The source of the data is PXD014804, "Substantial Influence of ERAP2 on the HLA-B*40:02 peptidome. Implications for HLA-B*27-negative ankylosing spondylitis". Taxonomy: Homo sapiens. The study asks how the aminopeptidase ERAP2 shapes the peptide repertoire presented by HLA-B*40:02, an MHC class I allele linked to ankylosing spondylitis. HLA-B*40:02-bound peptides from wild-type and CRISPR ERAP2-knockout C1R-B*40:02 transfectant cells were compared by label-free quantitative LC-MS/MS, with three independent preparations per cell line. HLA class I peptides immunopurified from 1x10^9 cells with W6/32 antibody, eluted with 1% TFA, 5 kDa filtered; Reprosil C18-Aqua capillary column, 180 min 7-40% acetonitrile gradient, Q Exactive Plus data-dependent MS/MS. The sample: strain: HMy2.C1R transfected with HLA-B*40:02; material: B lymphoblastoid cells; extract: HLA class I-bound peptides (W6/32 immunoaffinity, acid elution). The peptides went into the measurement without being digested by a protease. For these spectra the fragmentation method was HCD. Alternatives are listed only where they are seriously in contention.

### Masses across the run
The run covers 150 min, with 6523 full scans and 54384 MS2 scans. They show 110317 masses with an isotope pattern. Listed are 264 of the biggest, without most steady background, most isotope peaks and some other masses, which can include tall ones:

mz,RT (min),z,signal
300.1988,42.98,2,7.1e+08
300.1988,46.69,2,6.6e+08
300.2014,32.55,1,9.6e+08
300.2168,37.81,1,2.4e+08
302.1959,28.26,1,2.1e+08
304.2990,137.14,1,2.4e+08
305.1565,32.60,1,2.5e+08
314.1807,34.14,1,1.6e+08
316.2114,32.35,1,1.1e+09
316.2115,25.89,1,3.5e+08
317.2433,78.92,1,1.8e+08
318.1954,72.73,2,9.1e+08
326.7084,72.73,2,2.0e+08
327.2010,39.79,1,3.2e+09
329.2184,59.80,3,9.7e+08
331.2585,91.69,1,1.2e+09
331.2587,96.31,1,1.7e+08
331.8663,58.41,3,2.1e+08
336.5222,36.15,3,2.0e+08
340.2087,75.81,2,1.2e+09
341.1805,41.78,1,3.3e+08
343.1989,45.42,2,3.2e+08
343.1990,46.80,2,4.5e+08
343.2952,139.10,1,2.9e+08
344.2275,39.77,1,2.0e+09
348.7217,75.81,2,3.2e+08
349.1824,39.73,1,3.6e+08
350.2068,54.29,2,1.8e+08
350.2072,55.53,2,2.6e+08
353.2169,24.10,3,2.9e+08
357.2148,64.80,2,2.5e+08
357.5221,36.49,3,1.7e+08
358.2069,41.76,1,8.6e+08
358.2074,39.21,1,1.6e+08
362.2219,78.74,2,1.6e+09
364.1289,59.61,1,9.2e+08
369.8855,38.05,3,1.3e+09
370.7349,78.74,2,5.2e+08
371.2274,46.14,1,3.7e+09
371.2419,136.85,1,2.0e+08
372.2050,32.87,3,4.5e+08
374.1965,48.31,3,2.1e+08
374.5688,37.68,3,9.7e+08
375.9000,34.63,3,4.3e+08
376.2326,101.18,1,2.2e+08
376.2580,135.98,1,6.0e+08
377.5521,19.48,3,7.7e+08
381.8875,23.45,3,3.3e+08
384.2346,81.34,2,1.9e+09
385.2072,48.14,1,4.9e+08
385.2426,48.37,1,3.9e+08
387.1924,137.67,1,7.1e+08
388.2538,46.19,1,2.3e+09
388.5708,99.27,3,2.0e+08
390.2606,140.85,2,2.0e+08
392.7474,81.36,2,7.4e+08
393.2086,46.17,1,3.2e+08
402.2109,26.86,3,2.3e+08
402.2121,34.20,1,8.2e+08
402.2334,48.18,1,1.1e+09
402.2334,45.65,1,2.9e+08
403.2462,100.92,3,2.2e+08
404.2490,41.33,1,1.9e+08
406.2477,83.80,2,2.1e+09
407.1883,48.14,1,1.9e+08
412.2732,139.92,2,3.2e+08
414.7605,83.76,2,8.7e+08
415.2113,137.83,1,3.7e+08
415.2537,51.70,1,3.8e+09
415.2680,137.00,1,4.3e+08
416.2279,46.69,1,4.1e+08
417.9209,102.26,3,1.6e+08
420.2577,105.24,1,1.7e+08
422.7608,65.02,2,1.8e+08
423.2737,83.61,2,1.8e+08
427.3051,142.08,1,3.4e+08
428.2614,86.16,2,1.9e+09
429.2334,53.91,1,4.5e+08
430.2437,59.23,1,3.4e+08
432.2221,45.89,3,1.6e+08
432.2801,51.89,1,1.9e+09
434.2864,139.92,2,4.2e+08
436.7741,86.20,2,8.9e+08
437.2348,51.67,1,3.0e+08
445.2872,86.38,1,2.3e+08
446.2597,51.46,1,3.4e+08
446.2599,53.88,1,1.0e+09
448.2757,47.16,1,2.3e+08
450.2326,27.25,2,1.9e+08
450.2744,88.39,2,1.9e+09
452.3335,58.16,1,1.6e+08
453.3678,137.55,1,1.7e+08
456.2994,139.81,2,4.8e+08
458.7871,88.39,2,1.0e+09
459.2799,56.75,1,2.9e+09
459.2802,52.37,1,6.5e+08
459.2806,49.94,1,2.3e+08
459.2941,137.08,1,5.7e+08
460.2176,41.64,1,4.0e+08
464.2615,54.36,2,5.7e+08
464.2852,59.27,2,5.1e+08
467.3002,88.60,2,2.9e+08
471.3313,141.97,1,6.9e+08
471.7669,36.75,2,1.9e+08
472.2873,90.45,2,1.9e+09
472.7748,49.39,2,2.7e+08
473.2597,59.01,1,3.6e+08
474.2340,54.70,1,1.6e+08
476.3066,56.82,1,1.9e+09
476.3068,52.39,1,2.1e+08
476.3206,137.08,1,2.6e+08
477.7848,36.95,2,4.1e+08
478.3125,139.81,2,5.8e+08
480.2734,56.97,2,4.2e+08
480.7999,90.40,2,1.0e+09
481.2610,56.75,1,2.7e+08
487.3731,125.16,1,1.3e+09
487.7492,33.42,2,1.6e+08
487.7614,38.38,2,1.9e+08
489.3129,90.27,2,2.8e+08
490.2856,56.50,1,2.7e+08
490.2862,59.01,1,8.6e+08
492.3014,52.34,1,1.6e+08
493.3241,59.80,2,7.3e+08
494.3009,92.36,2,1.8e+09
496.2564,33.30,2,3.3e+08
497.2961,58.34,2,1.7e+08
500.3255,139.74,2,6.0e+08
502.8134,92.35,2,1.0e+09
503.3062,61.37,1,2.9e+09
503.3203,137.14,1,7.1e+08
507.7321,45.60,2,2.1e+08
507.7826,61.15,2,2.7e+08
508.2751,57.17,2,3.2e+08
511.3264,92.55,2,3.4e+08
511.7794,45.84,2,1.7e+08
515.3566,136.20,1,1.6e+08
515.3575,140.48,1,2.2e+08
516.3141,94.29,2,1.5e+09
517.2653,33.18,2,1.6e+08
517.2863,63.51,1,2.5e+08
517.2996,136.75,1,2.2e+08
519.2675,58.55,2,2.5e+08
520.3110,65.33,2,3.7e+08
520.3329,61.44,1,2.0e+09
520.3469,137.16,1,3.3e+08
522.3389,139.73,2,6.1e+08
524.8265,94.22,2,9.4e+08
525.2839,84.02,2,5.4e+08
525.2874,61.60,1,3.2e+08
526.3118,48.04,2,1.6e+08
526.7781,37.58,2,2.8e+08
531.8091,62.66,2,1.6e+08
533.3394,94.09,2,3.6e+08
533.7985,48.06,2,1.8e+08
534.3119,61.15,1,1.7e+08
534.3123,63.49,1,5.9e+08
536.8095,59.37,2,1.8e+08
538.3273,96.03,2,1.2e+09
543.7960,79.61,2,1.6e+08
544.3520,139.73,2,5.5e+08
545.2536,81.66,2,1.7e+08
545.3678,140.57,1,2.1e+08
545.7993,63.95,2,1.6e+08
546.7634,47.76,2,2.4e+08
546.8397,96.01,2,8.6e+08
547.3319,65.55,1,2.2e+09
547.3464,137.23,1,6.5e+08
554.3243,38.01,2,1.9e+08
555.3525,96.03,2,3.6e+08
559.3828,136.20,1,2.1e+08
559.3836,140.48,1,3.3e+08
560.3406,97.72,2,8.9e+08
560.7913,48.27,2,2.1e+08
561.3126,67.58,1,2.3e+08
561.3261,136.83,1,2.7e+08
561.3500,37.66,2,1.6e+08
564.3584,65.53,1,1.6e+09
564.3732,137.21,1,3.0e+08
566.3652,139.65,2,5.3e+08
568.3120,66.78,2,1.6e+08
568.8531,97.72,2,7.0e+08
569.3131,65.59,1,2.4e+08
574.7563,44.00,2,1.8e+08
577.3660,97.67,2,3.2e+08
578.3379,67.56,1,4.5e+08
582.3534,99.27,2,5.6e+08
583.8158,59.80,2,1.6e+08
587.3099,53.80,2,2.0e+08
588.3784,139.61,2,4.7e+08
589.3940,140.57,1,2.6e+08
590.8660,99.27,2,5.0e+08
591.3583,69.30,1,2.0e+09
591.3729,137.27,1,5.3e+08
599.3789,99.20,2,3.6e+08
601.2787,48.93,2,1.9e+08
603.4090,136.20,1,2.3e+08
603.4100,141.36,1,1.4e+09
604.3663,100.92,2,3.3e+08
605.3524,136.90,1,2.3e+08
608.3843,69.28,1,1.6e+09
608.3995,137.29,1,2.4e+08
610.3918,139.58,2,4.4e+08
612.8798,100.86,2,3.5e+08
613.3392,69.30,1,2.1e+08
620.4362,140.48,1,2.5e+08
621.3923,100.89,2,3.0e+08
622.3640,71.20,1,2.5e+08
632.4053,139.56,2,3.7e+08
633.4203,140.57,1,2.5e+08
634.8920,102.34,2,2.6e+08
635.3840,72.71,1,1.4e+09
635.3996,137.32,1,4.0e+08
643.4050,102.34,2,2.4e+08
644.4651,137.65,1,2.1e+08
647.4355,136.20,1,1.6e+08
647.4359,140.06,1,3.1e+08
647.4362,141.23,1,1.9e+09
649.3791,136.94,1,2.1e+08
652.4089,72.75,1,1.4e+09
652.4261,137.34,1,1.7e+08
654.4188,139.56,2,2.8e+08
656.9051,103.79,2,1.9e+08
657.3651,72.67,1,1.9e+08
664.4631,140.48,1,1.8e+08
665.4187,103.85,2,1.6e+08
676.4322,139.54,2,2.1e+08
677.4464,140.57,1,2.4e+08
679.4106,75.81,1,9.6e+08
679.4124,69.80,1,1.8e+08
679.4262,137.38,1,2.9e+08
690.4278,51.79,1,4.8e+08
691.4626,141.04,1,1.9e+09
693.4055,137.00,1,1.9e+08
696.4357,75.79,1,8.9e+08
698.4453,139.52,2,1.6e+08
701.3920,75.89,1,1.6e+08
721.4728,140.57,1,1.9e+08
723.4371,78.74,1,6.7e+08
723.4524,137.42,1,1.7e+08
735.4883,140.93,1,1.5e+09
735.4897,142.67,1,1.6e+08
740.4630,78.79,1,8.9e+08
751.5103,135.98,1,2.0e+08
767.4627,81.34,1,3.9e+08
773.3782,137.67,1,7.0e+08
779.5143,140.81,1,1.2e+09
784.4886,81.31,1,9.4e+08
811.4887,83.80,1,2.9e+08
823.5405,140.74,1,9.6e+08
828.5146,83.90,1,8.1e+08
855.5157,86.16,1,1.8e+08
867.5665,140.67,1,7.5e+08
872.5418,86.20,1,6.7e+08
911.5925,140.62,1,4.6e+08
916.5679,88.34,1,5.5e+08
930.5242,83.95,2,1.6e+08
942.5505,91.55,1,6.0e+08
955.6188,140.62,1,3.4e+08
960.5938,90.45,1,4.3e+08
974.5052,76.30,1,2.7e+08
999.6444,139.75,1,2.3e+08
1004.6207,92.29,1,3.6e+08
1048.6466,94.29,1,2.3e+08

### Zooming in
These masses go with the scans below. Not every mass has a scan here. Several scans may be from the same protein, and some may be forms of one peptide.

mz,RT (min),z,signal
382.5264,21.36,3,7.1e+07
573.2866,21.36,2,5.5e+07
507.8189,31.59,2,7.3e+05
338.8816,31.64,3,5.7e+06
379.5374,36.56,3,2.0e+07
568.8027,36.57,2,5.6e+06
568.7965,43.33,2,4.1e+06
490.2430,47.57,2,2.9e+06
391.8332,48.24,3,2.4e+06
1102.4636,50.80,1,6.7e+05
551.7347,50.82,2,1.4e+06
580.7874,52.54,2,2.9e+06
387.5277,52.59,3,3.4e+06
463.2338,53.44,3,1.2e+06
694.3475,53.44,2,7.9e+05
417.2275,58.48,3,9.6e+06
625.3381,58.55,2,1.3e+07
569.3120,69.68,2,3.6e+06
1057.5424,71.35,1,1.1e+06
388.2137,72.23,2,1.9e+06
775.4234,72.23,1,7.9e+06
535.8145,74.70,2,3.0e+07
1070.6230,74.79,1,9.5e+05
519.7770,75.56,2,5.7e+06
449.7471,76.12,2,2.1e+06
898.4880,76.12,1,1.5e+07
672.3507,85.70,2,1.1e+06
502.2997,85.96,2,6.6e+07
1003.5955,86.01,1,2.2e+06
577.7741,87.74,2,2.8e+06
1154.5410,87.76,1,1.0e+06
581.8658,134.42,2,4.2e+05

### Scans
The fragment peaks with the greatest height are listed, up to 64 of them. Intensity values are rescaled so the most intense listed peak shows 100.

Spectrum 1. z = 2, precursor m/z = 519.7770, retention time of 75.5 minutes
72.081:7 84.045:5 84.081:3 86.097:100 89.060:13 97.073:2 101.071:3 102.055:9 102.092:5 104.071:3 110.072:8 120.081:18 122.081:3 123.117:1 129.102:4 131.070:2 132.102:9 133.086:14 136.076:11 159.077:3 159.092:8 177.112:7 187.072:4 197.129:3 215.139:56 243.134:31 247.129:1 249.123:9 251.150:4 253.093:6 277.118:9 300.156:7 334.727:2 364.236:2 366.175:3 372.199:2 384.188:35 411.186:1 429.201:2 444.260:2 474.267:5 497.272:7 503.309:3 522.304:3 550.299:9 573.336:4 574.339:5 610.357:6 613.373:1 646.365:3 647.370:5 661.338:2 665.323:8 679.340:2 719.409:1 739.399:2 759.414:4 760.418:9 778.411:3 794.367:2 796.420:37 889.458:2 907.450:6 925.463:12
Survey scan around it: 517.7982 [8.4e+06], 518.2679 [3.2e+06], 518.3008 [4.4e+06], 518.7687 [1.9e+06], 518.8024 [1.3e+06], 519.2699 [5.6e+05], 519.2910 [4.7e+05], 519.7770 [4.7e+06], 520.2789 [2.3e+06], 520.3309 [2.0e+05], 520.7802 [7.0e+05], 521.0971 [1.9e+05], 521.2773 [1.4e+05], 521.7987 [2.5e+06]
Proposed peptide: LEGELIHDL
Assignment confidence: 99%
Next best: n/a
Peak annotations:
| m/z | ion |
|---|---|
| 84.045 | Imm-E-H2O |
| 86.097 | Imm-L/I |
| 102.055 | Imm-E |
| 110.072 | Imm-H |
| 132.102 | y1 |
| 159.077 | int. EG-CO |
| 187.072 | int. EG |
| 215.139 | a2 |
| 243.134 | b2 |
| 247.129 | y2 |
| 251.150 | int. IH |
| 253.093 | int. HD |
| 300.156 | b3 |
| 364.236 | int. LIH |
| 366.175 | y3-H2O |
| 384.188 | y3 |
| 411.186 | b4-H2O |
| 429.201 | b4 |
| 497.272 | y4 |
| 610.357 | y5 |
| 739.399 | y6 |
| 778.411 | y7-H2O |
| 796.420 | y7 |
| 907.450 | b8 |
| 925.463 | y8 |

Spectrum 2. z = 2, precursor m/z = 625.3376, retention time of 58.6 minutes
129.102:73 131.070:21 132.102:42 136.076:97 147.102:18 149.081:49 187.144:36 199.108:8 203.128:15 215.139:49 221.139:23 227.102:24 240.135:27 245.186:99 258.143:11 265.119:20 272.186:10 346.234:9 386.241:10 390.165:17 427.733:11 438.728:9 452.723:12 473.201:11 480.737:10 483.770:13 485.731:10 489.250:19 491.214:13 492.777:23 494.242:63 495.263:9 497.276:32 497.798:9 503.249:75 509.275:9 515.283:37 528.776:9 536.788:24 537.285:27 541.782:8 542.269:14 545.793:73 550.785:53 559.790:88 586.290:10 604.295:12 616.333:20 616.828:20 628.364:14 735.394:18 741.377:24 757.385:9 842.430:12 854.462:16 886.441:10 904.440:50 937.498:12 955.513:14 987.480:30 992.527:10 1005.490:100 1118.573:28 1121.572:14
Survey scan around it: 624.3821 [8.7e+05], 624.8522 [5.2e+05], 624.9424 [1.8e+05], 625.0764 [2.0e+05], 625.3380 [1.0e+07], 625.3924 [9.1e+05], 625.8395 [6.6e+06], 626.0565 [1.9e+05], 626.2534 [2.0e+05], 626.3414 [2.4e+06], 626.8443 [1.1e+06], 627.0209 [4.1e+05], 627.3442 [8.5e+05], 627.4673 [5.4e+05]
Proposed peptide: KEKEPEYTLL
Assignment confidence: 99%
Next best: n/a
Peak annotations:
| m/z | ion |
|---|---|
| 132.102 | y1 |
| 136.076 | Imm-Y |
| 187.144 | int. TL-CO |
| 199.108 | int. EP-CO |
| 215.139 | int. TL |
| 227.102 | int. EP |
| 240.135 | b2-H2O |
| 245.186 | y2 |
| 258.143 | b2 |
| 265.119 | int. YT |
| 346.234 | y3 |
| 386.241 | b3 |
| 390.165 | int. PEY |
| 452.723 | b7 2+ |
| 491.214 | int. PEYT |
| 494.242 | b8-H2O 2+ |
| 497.276 | b4-H2O |
| 503.249 | b8 2+ |
| 515.283 | b4 |
| 550.785 | b9-H2O 2+ |
| 559.790 | b9 2+ |
| 604.295 | int. PEYTL |
| 616.333 | prec-H2O 2+ |
| 616.828 | prec-NH3 2+ |
| 735.394 | y6 |
| 741.377 | b6 |
| 904.440 | b7 |
| 987.480 | b8-H2O |
| 992.527 | y8 |
| 1005.490 | b8 |
| 1118.573 | b9 |
| 1121.572 | y9 |

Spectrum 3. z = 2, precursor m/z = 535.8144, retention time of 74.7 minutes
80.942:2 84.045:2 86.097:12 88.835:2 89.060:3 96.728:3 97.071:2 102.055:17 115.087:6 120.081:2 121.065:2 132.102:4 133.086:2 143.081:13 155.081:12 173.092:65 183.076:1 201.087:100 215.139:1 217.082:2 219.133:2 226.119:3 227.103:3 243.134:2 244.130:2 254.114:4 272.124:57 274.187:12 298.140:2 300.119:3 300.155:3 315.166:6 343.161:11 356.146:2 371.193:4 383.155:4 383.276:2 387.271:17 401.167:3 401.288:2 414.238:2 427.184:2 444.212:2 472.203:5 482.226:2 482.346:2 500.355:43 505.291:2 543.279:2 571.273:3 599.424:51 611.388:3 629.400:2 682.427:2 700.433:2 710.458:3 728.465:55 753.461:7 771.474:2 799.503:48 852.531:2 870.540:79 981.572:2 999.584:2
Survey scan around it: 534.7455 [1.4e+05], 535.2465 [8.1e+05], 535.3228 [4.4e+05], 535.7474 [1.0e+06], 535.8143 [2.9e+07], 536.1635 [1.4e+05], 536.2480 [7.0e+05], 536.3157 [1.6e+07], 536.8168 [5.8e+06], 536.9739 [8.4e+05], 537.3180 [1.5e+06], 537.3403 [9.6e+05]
Proposed peptide: AEAAEVILRV
Assignment confidence: 99%
Next best: n/a
Peak annotations:
| m/z | ion |
|---|---|
| 84.045 | Imm-E-H2O |
| 86.097 | Imm-L/I |
| 102.055 | Imm-E |
| 115.087 | int. AA-CO |
| 143.081 | int. AA |
| 173.092 | a2 |
| 183.076 | b2-H2O |
| 201.087 | b2 |
| 244.130 | a3 |
| 254.114 | b3-H2O |
| 272.124 | b3 |
| 274.187 | y2 |
| 300.155 | int. AEV |
| 315.166 | a4 |
| 343.161 | b4 |
| 371.193 | int. AAEV |
| 383.276 | int. ILR |
| 387.271 | y3 |
| 401.167 | int. EAAE |
| 444.212 | a5 |
| 472.203 | b5 |
| 482.346 | y4-H2O |
| 500.355 | y4 |
| 543.279 | a6 |
| 571.273 | b6 |
| 599.424 | y5 |
| 710.458 | y6-H2O |
| 728.465 | y6 |
| 799.503 | y7 |
| 852.531 | y8-H2O |
| 870.540 | y8 |
| 981.572 | y9-H2O |
| 999.584 | y9 |

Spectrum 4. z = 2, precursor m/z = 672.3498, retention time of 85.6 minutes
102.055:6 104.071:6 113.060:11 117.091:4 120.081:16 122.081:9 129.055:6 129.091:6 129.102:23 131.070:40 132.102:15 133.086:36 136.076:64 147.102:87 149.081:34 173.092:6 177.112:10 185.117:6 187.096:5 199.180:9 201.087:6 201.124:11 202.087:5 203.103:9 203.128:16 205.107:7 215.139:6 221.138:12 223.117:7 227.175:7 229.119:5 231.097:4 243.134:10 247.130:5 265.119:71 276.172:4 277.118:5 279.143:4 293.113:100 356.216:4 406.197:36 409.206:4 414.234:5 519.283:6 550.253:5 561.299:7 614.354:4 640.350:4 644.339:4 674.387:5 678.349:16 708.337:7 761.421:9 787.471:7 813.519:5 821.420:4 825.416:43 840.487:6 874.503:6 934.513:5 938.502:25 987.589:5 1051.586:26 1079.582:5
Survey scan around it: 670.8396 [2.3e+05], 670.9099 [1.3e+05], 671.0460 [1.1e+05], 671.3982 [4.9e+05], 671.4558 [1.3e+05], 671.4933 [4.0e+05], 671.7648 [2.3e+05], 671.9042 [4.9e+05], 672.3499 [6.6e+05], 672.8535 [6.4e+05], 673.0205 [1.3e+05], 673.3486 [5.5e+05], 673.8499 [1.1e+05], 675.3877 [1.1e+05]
Proposed peptide: YELLFKEGVM[Oxidation]V
Assignment confidence: 99%
Next best: n/a
Peak annotations:
| m/z | ion |
|---|---|
| 102.055 | Imm-E |
| 120.081 | Imm-F |
| 136.076 | Imm-Y |
| 199.180 | int. LL-CO |
| 201.124 | y2-CH4SO |
| 215.139 | int. EL-CO |
| 227.175 | int. LL |
| 243.134 | int. EL |
| 265.119 | y2 |
| 276.172 | int. FK |
| 293.113 | b2 |
| 356.216 | int. ELL |
| 406.197 | b3 |
| 414.234 | int. KEGV |
| 519.283 | b4 |
| 550.253 | y5 |
| 614.354 | y6-CH4SO |
| 640.350 | prec-CH4SO 2+ |
| 678.349 | y6 |
| 761.421 | y7-CH4SO |
| 825.416 | y7 |
| 874.503 | y8-CH4SO |
| 938.502 | y8 |
| 987.589 | y9-CH4SO |
| 1051.586 | y9 |
| 1079.582 | b9 |

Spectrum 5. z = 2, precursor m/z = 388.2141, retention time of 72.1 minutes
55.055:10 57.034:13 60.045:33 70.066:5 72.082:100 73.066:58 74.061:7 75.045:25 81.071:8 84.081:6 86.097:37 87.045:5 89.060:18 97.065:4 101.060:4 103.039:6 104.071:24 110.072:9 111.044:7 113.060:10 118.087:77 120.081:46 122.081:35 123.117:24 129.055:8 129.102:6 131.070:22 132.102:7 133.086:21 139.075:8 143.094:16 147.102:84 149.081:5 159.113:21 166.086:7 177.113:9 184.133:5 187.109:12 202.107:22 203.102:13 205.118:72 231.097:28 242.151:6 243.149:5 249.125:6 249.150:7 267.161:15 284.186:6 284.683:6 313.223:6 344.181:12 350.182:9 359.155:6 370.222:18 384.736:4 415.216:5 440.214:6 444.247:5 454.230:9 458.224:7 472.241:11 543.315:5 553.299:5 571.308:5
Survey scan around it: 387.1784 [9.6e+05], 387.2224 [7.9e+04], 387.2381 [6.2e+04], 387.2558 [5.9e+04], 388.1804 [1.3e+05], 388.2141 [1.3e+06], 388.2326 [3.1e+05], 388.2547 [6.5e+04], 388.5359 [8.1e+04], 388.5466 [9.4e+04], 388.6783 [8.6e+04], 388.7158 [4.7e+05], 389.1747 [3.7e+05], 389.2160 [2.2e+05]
Proposed peptide: TEIAGVSV
Assignment confidence: 95%
Next best: n/a
Peak annotations:
| m/z | ion |
|---|---|
| 60.045 | Imm-S |
| 72.082 | Imm-V |
| 74.061 | a1 |
| 86.097 | Imm-L/I |
| 118.087 | y1 |
| 187.109 | y2-H2O |
| 203.102 | a2 |
| 205.118 | y2 |
| 231.097 | b2 |
| 242.151 | int. IAG |
| 344.181 | b3 |
| 415.216 | b4 |
| 444.247 | a5 |
| 454.230 | b5-H2O |
| 472.241 | b5 |
| 543.315 | a6 |
| 553.299 | b6-H2O |
| 571.308 | b6 |

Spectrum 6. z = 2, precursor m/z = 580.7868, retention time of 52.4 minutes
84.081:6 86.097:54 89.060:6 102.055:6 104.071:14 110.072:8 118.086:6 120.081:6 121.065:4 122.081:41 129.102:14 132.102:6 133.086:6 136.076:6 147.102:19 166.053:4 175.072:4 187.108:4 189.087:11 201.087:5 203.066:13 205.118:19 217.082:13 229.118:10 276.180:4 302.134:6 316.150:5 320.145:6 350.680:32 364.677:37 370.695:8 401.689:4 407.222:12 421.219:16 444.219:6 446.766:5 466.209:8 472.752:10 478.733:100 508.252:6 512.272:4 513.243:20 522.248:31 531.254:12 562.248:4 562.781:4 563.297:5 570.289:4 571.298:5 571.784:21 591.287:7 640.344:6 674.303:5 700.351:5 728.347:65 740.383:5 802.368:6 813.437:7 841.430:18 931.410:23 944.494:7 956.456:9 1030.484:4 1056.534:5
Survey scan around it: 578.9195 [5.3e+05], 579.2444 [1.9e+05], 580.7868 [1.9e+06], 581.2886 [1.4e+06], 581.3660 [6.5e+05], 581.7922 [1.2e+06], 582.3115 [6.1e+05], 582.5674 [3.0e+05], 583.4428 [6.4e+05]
Proposed peptide: SEARFHIDSV
Assignment confidence: 99%
Next best: n/a
Peak annotations:
| m/z | ion |
|---|---|
| 86.097 | Imm-L/I |
| 102.055 | Imm-E |
| 110.072 | Imm-H |
| 118.086 | y1 |
| 120.081 | Imm-F |
| 175.072 | int. DS-CO |
| 187.108 | y2-H2O |
| 189.087 | a2 |
| 201.087 | int. EA |
| 203.066 | int. DS |
| 205.118 | y2 |
| 217.082 | b2 |
| 229.118 | int. ID |
| 302.134 | y3-H2O |
| 316.150 | int. IDS |
| 320.145 | y3 |
| 364.677 | b6 2+ |
| 421.219 | b7 2+ |
| 444.219 | b4 |
| 472.752 | y8 2+ |
| 478.733 | b8 2+ |
| 512.272 | int. ARFH |
| 513.243 | b9-H2O 2+ |
| 522.248 | b9 2+ |
| 563.297 | a5 |
| 570.289 | y5 |
| 571.784 | prec-H2O 2+ |
| 591.287 | b5 |
| 700.351 | a6 |
| 728.347 | b6 |
| 813.437 | a7 |
| 841.430 | b7 |
| 944.494 | y8 |
| 956.456 | b8 |

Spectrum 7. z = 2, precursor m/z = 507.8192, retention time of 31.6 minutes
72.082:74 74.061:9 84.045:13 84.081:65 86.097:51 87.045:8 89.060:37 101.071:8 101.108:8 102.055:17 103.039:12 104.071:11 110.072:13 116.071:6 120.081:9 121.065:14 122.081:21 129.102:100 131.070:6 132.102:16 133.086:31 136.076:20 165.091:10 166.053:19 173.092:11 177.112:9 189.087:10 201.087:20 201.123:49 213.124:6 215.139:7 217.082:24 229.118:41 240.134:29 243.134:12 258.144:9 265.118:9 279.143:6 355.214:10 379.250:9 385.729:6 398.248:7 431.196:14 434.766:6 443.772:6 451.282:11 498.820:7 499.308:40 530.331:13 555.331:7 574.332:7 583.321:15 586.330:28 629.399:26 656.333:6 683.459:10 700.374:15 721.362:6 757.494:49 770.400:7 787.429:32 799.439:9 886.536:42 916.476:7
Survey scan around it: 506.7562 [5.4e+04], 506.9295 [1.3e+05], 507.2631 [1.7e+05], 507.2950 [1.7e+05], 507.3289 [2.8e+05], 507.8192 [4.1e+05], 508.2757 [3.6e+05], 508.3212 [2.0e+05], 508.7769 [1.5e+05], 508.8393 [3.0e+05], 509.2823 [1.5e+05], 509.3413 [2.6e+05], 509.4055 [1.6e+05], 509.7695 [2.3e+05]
Proposed peptide: KEKVERIL
Assignment confidence: 99%
Next best: n/a
Peak annotations:
| m/z | ion |
|---|---|
| 72.082 | Imm-V |
| 84.045 | Imm-E-H2O |
| 84.081 | Imm-K-NH3 |
| 86.097 | Imm-L/I |
| 101.108 | a1 |
| 102.055 | Imm-E |
| 132.102 | y1 |
| 240.134 | b2-H2O |
| 258.144 | b2 |
| 379.250 | y6 2+ |
| 385.729 | b6 2+ |
| 434.766 | y7-H2O 2+ |
| 443.772 | y7 2+ |
| 499.308 | prec-NH3 2+ |
| 530.331 | y4 |
| 629.399 | y5 |
| 757.494 | y6 |
| 886.536 | y7 |

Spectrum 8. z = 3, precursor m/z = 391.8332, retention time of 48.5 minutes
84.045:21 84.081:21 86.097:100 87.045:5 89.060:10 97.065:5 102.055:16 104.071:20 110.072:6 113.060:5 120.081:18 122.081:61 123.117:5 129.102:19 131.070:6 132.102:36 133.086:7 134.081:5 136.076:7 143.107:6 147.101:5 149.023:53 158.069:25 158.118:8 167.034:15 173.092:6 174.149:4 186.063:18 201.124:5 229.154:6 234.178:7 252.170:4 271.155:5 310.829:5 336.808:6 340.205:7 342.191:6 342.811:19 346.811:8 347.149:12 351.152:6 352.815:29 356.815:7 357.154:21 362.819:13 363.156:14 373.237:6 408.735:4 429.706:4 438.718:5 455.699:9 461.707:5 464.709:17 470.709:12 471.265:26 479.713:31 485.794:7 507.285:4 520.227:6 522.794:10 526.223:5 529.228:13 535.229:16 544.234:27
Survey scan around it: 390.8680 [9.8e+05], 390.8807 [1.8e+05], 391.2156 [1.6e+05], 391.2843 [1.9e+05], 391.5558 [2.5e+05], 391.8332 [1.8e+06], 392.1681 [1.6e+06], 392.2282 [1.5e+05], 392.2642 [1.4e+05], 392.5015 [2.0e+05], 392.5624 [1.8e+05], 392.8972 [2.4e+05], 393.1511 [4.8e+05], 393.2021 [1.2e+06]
Proposed peptide: unidentified

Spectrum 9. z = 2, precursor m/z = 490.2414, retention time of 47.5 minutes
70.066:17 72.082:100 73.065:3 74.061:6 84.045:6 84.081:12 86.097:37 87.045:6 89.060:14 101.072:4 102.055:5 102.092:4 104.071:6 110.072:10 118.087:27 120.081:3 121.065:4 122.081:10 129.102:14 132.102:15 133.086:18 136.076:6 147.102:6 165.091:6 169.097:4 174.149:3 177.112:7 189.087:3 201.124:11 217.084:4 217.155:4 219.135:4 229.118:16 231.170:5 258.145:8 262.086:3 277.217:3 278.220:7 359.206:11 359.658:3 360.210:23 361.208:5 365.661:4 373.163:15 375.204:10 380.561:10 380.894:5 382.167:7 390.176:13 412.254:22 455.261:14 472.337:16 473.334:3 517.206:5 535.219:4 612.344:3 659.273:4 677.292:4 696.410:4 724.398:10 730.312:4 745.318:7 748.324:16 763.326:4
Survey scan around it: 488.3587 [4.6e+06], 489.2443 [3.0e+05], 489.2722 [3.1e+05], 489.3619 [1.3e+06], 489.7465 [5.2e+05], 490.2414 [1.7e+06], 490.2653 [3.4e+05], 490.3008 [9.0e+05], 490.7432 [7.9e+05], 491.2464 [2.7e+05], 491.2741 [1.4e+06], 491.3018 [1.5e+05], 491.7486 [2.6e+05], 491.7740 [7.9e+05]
Proposed peptide: VESVM[Oxidation]NSVV
Assignment confidence: 70%
Next best: n/a
Peak annotations:
| m/z | ion |
|---|---|
| 72.082 | Imm-V |
| 84.045 | Imm-E-H2O |
| 102.055 | Imm-E |
| 118.087 | y1 |
| 201.124 | a2 |
| 217.155 | y2 |
| 229.118 | b2 |
| 659.273 | b6-NH3 |
| 745.318 | b7-H2O |
| 763.326 | b7 |

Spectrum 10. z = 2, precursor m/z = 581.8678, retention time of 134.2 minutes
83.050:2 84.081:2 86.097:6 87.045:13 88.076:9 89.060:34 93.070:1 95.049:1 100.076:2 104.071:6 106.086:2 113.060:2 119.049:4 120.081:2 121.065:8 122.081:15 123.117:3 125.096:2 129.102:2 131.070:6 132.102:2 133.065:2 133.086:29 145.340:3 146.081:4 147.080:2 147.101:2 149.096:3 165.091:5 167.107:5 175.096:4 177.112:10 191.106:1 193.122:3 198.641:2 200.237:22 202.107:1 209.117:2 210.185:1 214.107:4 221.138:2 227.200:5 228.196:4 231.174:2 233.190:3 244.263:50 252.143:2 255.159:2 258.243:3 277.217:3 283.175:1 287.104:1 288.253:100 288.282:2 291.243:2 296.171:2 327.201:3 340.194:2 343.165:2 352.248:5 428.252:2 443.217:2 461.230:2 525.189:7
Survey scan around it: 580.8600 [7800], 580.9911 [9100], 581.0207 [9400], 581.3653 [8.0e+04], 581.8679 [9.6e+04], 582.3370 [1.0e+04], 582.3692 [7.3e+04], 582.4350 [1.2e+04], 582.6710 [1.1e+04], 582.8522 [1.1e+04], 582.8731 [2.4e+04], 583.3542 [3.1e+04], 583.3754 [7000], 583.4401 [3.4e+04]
Proposed peptide: unknown

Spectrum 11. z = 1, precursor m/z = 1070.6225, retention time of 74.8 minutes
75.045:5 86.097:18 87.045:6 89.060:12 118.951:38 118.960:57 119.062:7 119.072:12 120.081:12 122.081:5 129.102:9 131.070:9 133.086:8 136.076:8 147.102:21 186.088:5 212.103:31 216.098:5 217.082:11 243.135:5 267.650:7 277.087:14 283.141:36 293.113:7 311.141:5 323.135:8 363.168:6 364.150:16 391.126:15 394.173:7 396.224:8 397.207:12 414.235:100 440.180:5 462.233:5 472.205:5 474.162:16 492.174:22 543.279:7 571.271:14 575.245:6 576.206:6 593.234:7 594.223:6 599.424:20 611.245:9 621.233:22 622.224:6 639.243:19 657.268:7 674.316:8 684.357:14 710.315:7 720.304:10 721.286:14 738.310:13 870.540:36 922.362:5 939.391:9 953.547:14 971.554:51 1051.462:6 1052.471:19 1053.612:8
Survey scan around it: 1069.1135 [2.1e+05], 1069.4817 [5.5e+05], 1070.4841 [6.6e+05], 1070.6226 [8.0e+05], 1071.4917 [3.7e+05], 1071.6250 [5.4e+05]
The same neutral mass as scan 3, in a different charge state and at about the same time. Shared peaks include that scan's b5, b6, y5 and y8.
Proposed peptide: AEAAEVILRV
Assignment confidence: 90%
Next best: n/a
Peak annotations:
| m/z | ion |
|---|---|
| 86.097 | Imm-L/I |
| 472.205 | b5 |
| 543.279 | a6 |
| 571.271 | b6 |
| 599.424 | y5 |
| 684.357 | b7 |
| 870.540 | y8 |
| 953.547 | b9 |
Looks chimeric with: M[Oxidation]ENTFVNSL/1 at m/z 1070.48, with b2 277.087, b3 391.126, b4 492.174, b5 639.243, b6 738.310, b8 939.391

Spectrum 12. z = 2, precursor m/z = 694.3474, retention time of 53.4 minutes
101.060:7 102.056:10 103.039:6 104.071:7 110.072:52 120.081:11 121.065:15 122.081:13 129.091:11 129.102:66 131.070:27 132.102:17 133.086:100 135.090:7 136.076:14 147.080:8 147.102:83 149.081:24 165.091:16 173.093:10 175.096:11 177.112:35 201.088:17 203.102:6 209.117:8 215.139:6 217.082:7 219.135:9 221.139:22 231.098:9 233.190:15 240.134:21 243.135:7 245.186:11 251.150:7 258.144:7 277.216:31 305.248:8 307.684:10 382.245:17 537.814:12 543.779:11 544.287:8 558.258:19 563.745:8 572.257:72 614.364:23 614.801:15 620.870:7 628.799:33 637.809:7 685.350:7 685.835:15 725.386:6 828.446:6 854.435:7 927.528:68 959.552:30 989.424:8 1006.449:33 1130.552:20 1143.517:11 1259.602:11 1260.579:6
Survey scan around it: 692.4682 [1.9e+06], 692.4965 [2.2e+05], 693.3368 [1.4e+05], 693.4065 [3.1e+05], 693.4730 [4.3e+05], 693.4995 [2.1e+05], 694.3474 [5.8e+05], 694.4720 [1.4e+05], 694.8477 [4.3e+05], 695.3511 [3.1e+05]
Proposed peptide: KEFEENTQHLL
Assignment confidence: 99%
Next best: n/a
Peak annotations:
| m/z | ion |
|---|---|
| 102.056 | Imm-E |
| 110.072 | Imm-H |
| 120.081 | Imm-F |
| 132.102 | y1 |
| 240.134 | b2-H2O |
| 245.186 | y2 |
| 258.144 | b2 |
| 382.245 | y3 |
| 563.745 | b9-NH3 2+ |
| 572.257 | b9 2+ |
| 628.799 | b10 2+ |
| 685.835 | prec-NH3 2+ |
| 725.386 | y6 |
| 854.435 | y7 |
| 989.424 | b8-NH3 |
| 1006.449 | b8 |
| 1130.552 | y9 |
| 1143.517 | b9 |
| 1259.602 | y10 |

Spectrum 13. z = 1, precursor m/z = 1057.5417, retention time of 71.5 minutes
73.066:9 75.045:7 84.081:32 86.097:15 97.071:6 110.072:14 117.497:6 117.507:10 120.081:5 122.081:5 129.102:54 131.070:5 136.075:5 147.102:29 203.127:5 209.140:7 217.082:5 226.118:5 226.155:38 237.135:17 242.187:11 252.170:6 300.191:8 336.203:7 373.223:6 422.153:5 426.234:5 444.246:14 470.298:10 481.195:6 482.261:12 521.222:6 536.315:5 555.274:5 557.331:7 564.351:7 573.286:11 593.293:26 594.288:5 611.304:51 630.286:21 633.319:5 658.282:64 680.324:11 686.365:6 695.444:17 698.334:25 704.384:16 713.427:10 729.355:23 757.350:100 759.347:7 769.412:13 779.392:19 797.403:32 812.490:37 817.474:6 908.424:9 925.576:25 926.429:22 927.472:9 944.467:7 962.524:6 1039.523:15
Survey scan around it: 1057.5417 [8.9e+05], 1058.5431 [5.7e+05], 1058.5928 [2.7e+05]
Proposed peptide: [Gln->pyro-Glu]-QEIKESVEL
Assignment confidence: 99%
Next best: n/a
Peak annotations:
| m/z | ion |
|---|---|
| 84.081 | Imm-K-NH3 |
| 86.097 | Imm-L/I |
| 444.246 | int. KESV |
| 482.261 | b4 |
| 593.293 | b5-H2O |
| 611.304 | b5 |
| 680.324 | b6-H2O |
| 686.365 | y6-H2O |
| 698.334 | b6 |
| 704.384 | y6 |
| 769.412 | a7 |
| 779.392 | b7-H2O |
| 797.403 | b7 |
| 817.474 | y7 |
| 1039.523 | prec-H2O |

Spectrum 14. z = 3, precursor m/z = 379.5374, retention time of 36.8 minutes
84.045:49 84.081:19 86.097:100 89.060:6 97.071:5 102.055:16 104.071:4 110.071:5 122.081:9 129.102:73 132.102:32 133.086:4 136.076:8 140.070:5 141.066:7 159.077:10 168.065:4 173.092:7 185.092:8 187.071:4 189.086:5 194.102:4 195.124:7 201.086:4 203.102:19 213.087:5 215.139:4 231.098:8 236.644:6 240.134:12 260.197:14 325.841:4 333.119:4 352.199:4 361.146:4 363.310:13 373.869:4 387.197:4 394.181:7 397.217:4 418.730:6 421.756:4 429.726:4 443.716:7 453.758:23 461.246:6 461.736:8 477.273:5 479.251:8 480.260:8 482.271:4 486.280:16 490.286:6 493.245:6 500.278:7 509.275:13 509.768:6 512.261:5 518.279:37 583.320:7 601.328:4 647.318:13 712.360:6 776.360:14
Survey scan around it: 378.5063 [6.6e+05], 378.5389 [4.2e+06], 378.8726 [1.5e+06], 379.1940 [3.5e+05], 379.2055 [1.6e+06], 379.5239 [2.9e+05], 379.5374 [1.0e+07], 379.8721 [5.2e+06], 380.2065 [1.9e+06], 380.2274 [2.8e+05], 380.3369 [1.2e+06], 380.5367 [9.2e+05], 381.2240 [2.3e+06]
Proposed peptide: TERIM[Oxidation]TEKL
Assignment confidence: 99%
Next best: n/a
Peak annotations:
| m/z | ion |
|---|---|
| 84.045 | Imm-E-H2O |
| 84.081 | Imm-K-NH3 |
| 86.097 | Imm-L/I |
| 102.055 | Imm-E |
| 132.102 | y1 |
| 194.102 | b3 2+ |
| 195.124 | y3 2+ |
| 203.102 | a2 |
| 213.087 | b2-H2O |
| 231.098 | b2 |
| 236.644 | y4-H2O 2+ |
| 260.197 | y2 |
| 387.197 | b3 |
| 421.756 | y7-CH4SO 2+ |
| 453.758 | y7 2+ |
| 482.271 | b4-H2O |
| 486.280 | y8-CH4SO 2+ |
| 490.286 | y4 |
| 500.278 | b4 |
| 509.275 | y8-H2O 2+ |
| 509.768 | y8-NH3 2+ |
| 518.279 | y8 2+ |
| 583.320 | b5-CH4SO |
| 647.318 | b5 |

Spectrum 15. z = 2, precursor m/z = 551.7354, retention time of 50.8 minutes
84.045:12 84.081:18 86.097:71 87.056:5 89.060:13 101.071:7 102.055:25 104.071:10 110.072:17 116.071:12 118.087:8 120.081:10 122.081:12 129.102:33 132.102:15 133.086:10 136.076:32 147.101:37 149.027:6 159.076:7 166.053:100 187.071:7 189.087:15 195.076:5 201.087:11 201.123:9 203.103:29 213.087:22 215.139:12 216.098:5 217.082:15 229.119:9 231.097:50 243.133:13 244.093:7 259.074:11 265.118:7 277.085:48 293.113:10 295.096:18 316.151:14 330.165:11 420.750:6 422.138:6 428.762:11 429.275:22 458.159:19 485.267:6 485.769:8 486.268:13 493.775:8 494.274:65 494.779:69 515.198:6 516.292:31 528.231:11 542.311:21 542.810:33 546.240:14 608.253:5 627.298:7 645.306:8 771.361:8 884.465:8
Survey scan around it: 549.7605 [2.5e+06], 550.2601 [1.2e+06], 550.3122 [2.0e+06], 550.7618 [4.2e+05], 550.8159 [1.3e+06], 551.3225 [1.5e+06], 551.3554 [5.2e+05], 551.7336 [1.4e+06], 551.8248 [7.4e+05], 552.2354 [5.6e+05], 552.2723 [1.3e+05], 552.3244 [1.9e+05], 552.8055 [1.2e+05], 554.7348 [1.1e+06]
Proposed peptide: TEVTDVYEM[Oxidation]
Assignment confidence: 99%
Next best: n/a
Peak annotations:
| m/z | ion |
|---|---|
| 84.045 | Imm-E-H2O |
| 102.055 | Imm-E |
| 136.076 | Imm-Y |
| 166.053 | y1 |
| 203.103 | a2 |
| 213.087 | b2-H2O |
| 231.097 | b2 |
| 277.085 | y2-H2O |
| 295.096 | y2 |
| 316.151 | int. VTD |
| 330.165 | b3 |
| 458.159 | y3 |
| 528.231 | b5-H2O |
| 546.240 | b5 |
| 608.253 | y5-CH4SO |
| 627.298 | b6-H2O |
| 645.306 | b6 |

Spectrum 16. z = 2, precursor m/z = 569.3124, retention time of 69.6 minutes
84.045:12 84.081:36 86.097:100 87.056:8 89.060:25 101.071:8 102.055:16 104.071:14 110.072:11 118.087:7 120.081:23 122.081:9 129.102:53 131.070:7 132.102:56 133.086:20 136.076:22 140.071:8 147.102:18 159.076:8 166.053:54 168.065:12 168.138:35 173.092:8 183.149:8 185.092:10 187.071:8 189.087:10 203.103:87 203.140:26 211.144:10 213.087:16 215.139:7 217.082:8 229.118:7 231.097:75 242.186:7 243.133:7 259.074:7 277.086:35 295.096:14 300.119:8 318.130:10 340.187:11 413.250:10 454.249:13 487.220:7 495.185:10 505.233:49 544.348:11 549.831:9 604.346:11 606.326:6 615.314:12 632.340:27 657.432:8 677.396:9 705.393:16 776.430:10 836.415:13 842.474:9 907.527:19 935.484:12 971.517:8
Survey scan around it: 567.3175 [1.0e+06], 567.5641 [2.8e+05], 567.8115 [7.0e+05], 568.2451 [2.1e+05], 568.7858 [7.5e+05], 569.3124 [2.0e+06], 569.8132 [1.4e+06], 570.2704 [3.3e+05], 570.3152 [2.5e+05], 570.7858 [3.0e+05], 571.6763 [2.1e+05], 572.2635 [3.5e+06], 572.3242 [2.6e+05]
Proposed peptide: TESYLKNVAL
Assignment confidence: 99%
Next best: n/a
Peak annotations:
| m/z | ion |
|---|---|
| 84.045 | Imm-E-H2O |
| 84.081 | Imm-K-NH3 |
| 86.097 | Imm-L/I |
| 87.056 | Imm-N |
| 102.055 | Imm-E |
| 132.102 | y1 |
| 136.076 | Imm-Y |
| 203.103 | a2 |
| 203.140 | y2 |
| 213.087 | b2-H2O |
| 231.097 | b2 |
| 300.119 | b3-H2O |
| 318.130 | b3 |
| 413.250 | int. KNVA |
| 544.348 | y5 |
| 657.432 | y6 |
| 836.415 | b7 |
| 907.527 | y8 |
| 935.484 | b8 |

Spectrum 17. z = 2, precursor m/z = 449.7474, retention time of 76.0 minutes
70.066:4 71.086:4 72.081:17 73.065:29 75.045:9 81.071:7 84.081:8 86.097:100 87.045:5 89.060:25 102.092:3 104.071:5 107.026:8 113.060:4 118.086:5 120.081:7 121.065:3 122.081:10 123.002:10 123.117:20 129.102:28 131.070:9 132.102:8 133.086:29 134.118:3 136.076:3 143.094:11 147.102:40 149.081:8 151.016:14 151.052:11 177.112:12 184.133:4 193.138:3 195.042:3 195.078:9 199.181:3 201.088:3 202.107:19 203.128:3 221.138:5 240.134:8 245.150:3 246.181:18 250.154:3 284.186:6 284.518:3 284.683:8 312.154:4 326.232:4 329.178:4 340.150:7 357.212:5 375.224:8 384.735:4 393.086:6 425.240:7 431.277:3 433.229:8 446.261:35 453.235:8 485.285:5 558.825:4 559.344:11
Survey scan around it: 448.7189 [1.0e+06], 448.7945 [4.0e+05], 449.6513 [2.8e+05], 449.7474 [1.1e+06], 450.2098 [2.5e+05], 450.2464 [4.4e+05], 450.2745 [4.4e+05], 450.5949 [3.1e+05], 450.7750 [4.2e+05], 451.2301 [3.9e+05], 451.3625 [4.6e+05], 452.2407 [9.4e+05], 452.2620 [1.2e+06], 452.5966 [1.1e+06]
Proposed peptide: [Gln->pyro-Glu]-QDLLAEKV
Assignment confidence: 99%
Next best: n/a
Peak annotations:
| m/z | ion |
|---|---|
| 72.081 | Imm-V |
| 84.081 | Imm-K-NH3 |
| 86.097 | Imm-L/I |
| 118.086 | y1 |
| 246.181 | y2 |
| 312.154 | a3 |
| 340.150 | b3 |
| 357.212 | y3-H2O |
| 375.224 | y3 |
| 425.240 | a4 |
| 446.261 | y4 |
| 453.235 | b4 |
| 559.344 | y5 |

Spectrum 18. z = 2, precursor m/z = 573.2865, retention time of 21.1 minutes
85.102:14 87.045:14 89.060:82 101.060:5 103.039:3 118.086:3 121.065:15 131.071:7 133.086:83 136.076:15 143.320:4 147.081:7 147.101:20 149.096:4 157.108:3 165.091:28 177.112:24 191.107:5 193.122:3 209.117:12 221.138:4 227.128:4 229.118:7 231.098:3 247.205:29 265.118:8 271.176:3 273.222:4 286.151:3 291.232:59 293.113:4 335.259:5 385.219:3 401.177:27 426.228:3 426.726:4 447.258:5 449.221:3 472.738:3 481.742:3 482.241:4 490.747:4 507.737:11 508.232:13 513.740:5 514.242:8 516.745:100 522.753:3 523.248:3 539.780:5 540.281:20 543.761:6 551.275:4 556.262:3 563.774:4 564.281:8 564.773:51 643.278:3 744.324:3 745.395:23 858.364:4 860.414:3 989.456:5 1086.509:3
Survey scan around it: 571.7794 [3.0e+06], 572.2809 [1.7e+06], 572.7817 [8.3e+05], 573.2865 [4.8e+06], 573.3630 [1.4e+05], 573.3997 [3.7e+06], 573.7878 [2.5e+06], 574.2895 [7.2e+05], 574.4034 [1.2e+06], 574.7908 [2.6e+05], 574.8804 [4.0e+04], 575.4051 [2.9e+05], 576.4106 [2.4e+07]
Proposed peptide: REDNQTNRL
Assignment confidence: 99%
Next best: n/a
Peak annotations:
| m/z | ion |
|---|---|
| 271.176 | y2-NH3 |
| 286.151 | b2 |
| 385.219 | y3-NH3 |
| 401.177 | b3 |
| 507.737 | b8 2+ |
| 564.281 | prec-H2O 2+ |
| 564.773 | prec-NH3 2+ |
| 643.278 | b5 |
| 744.324 | b6 |
| 745.395 | y6 |
| 858.364 | b7 |
| 860.414 | y7 |
| 989.456 | y8 |

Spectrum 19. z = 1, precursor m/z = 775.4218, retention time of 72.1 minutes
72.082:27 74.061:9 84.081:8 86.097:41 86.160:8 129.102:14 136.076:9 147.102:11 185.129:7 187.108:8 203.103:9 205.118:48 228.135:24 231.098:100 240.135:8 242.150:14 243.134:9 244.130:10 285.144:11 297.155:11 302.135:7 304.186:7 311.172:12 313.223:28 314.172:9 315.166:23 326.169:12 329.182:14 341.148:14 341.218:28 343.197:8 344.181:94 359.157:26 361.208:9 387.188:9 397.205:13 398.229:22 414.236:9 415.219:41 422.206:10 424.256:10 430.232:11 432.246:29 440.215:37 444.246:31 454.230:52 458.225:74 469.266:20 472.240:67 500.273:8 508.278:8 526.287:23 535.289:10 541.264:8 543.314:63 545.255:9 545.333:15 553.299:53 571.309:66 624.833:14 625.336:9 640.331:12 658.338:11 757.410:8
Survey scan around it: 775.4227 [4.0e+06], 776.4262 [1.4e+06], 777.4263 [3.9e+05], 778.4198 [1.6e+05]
Same neutral mass as scan 5, at another charge and at about the same time. The peaks in common include that scan's b2, b3, b4, b5, b6 and y2.
Proposed peptide: TEIAGVSV
Assignment confidence: 99%
Next best: n/a
Peak annotations:
| m/z | ion |
|---|---|
| 72.082 | Imm-V |
| 74.061 | a1 |
| 86.097 | Imm-L/I |
| 185.129 | int. IA |
| 187.108 | y2-H2O |
| 203.103 | a2 |
| 205.118 | y2 |
| 228.135 | int. AGV |
| 231.098 | b2 |
| 242.150 | int. IAG |
| 243.134 | int. EI |
| 244.130 | int. GVS |
| 304.186 | y3 |
| 314.172 | int. EIA |
| 315.166 | int. AGVS |
| 341.218 | int. IAGV |
| 343.197 | y4-H2O |
| 344.181 | b3 |
| 361.208 | y4 |
| 397.205 | b4-H2O |
| 414.236 | y5-H2O |
| 415.219 | b4 |
| 432.246 | y5 |
| 444.246 | a5 |
| 454.230 | b5-H2O |
| 472.240 | b5 |
| 543.314 | a6 |
| 545.333 | y6 |
| 553.299 | b6-H2O |
| 571.309 | b6 |
| 640.331 | b7-H2O |
| 658.338 | b7 |
| 757.410 | prec-H2O |

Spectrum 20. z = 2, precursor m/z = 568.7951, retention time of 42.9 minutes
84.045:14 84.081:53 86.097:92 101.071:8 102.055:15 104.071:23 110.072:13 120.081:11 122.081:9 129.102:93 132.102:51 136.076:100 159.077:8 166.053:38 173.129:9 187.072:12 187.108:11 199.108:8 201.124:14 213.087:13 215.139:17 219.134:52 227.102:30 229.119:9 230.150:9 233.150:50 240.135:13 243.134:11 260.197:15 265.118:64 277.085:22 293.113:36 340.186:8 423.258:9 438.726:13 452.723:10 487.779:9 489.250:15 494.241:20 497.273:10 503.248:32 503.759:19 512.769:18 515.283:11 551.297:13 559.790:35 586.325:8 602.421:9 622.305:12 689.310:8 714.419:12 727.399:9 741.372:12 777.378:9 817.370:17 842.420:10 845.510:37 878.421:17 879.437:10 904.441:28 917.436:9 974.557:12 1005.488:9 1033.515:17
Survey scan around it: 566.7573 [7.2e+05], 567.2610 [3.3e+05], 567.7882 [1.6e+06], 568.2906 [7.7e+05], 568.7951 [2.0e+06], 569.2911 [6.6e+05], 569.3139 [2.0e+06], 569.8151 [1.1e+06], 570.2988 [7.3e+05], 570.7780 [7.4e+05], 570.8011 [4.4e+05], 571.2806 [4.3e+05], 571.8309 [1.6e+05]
Compared with scan 2, this peptide measures about 113.08 Da lighter. The peaks in common include scan 2's b4, b6, b7, b7 2+, b8, b8 2+ and y1. Shifted by that mass: that scan's y3 to 233.150 (y2 here), y6 to 622.305 (y5 here), y8 to 879.437 (y7 here).
Proposed peptide: KEKEPEYTL
Assignment confidence: 99%
Next best: n/a
Peak annotations:
| m/z | ion |
|---|---|
| 84.045 | Imm-E-H2O |
| 84.081 | Imm-K-NH3 |
| 86.097 | Imm-L/I |
| 102.055 | Imm-E |
| 132.102 | y1 |
| 136.076 | Imm-Y |
| 215.139 | y2-H2O |
| 230.150 | a2 |
| 233.150 | y2 |
| 240.135 | b2-H2O |
| 452.723 | b7 2+ |
| 494.241 | b8-H2O 2+ |
| 497.273 | b4-H2O |
| 503.248 | b8 2+ |
| 515.283 | b4 |
| 559.790 | prec-H2O 2+ |
| 622.305 | y5 |
| 741.372 | b6 |
| 879.437 | y7 |
| 904.441 | b7 |
| 1005.488 | b8 |
Looks chimeric with: YENEKLTKL/2 at m/z 569.31, with y2 260.197, b2 293.113, y5 602.421, b6 777.378, y7 845.510, b7 878.421, y8 974.557

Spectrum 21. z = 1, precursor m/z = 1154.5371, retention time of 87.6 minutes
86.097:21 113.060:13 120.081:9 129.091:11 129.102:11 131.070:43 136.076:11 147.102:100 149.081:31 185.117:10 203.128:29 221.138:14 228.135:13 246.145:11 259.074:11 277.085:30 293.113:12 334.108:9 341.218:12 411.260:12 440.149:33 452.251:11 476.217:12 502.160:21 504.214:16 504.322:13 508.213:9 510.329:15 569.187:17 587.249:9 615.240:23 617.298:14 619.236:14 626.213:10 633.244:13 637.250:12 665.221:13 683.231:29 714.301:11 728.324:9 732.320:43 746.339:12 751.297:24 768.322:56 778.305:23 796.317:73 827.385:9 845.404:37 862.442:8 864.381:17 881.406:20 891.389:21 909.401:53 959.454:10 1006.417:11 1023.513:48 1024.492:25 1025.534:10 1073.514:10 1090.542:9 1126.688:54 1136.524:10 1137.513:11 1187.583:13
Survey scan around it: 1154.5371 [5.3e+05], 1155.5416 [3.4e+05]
Proposed peptide: YEM[Oxidation]EGGLLNL
Assignment confidence: 99%
Next best: n/a
Peak annotations:
| m/z | ion |
|---|---|
| 86.097 | Imm-L/I |
| 136.076 | Imm-Y |
| 228.135 | y2-H2O |
| 246.145 | y2 |
| 293.113 | b2 |
| 334.108 | int. M[Oxidation]EG |
| 341.218 | y3-H2O |
| 440.149 | b3 |
| 569.187 | b4 |
| 619.236 | b6-CH4SO |
| 626.213 | b5 |
| 665.221 | b6-H2O |
| 683.231 | b6 |
| 732.320 | b7-CH4SO |
| 768.322 | a7 |
| 778.305 | b7-H2O |
| 796.317 | b7 |
| 845.404 | y8-NH3 |
| 881.406 | a8 |
| 891.389 | b8-H2O |
| 909.401 | b8 |
| 1006.417 | b9-NH3 |
| 1090.542 | prec-CH4SO |
| 1136.524 | prec-H2O |
| 1137.513 | prec-NH3 |

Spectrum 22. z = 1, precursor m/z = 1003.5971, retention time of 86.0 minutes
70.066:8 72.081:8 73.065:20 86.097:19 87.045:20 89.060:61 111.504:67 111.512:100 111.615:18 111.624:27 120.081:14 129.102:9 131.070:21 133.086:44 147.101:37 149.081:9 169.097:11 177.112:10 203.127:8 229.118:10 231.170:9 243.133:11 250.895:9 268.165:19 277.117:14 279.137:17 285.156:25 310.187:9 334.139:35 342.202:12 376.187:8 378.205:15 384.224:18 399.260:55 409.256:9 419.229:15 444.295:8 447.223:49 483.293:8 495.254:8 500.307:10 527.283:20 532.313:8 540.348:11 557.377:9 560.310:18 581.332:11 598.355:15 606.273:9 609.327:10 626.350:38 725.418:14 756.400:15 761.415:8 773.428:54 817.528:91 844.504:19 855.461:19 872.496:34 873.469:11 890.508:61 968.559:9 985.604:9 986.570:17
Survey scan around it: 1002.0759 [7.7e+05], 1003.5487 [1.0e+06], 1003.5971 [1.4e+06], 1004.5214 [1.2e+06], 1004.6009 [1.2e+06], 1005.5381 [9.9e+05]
Proposed peptide: GEFIIGRVI
Assignment confidence: 99%
Next best: n/a
Peak annotations:
| m/z | ion |
|---|---|
| 72.081 | Imm-V |
| 86.097 | Imm-L/I |
| 120.081 | Imm-F |
| 231.170 | y2 |
| 334.139 | b3 |
| 419.229 | a4 |
| 444.295 | y4 |
| 447.223 | b4 |
| 532.313 | a5 |
| 540.348 | y5-NH3 |
| 557.377 | y5 |
| 560.310 | b5 |
| 756.400 | b7-NH3 |
| 773.428 | b7 |
| 817.528 | y7 |
| 844.504 | a8 |
| 872.496 | b8 |
| 986.570 | prec-NH3 |
Looks chimeric with: LEVGQVVM[Oxidation]L/1 at m/z 1003.55, with b2 243.133, y2 279.137, b3 342.202, y3 378.205, b5 527.283, b6 626.350, b7 725.418

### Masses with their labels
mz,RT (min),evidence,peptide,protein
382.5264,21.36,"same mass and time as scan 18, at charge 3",REDNQTNRL,GNAS
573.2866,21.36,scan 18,REDNQTNRL,GNAS
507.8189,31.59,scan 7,KEKVERIL,CCT2
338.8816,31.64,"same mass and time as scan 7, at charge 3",KEKVERIL,CCT2
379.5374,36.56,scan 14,TERIM[Oxidation]TEKL,XPO1
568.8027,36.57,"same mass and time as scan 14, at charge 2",TERIM[Oxidation]TEKL,XPO1
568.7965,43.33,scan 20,KEKEPEYTL,STAU1
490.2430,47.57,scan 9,VESVM[Oxidation]NSVV (uncertain),"EIF3M, if the peptide is right"
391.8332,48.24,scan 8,unknown,-
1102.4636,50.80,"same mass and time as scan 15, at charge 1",TEVTDVYEM[Oxidation],CCDC28B
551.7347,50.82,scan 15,TEVTDVYEM[Oxidation],CCDC28B
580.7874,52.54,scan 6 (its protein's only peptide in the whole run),SEARFHIDSV,LAIR2 (rests on one peptide)
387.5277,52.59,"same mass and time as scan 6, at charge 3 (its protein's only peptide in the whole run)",SEARFHIDSV,LAIR2 (rests on one peptide)
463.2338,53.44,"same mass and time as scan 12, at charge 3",KEFEENTQHLL,TMEM131L
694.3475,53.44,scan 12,KEFEENTQHLL,TMEM131L
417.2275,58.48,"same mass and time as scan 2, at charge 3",KEKEPEYTLL,STAU1
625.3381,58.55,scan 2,KEKEPEYTLL,STAU1
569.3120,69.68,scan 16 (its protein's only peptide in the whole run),TESYLKNVAL,GINS4 (rests on one peptide)
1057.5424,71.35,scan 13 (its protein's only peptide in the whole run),[Gln->pyro-Glu]-QEIKESVEL,PSMC1 (rests on one peptide)
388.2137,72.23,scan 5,TEIAGVSV,XPO1
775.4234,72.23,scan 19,TEIAGVSV,XPO1
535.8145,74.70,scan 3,AEAAEVILRV,CCT2
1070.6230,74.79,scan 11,AEAAEVILRV,CCT2
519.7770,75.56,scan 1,LEGELIHDL,EIF3M
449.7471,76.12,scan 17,[Gln->pyro-Glu]-QDLLAEKV,GNAS
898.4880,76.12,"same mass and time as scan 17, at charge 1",[Gln->pyro-Glu]-QDLLAEKV,GNAS
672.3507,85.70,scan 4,YELLFKEGVM[Oxidation]V,RPS10
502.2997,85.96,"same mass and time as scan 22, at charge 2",GEFIIGRVI,LIMS1 (or a close relative)
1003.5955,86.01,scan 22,GEFIIGRVI,LIMS1 (or a close relative)
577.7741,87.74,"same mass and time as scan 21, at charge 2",YEM[Oxidation]EGGLLNL,CCDC28B
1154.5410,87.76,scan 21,YEM[Oxidation]EGGLLNL,CCDC28B
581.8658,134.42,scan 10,unknown,-

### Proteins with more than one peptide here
- Scans 2 and 20: 2 peptides of Double-stranded RNA-binding protein Staufen homolog 1 (STAU1, O95793). These scans cover residues 299-308 of its 577 residues.
- Scans 3, 7 and 11: 2 peptides of T-complex protein 1 subunit beta (CCT2, P78371). These scans cover residues 276-283 and 508-517 of its 535 residues.
- Scans 5, 14 and 19: 2 peptides of Exportin-1 (XPO1, O14980). These scans cover residues 269-276 and 472-480 of its 1071 residues.
- Scans 15 and 21: 2 peptides of Coiled-coil domain-containing protein 28B (CCDC28B, Q9BUN5). These scans cover residues 83-98 of its 200 residues.
- Scans 17 and 18: 2 peptides of Guanine nucleotide-binding protein G(s) subunit alpha isoforms short (GNAS, P63092). These scans cover residues 258-266 and 294-301 of its 394 residues.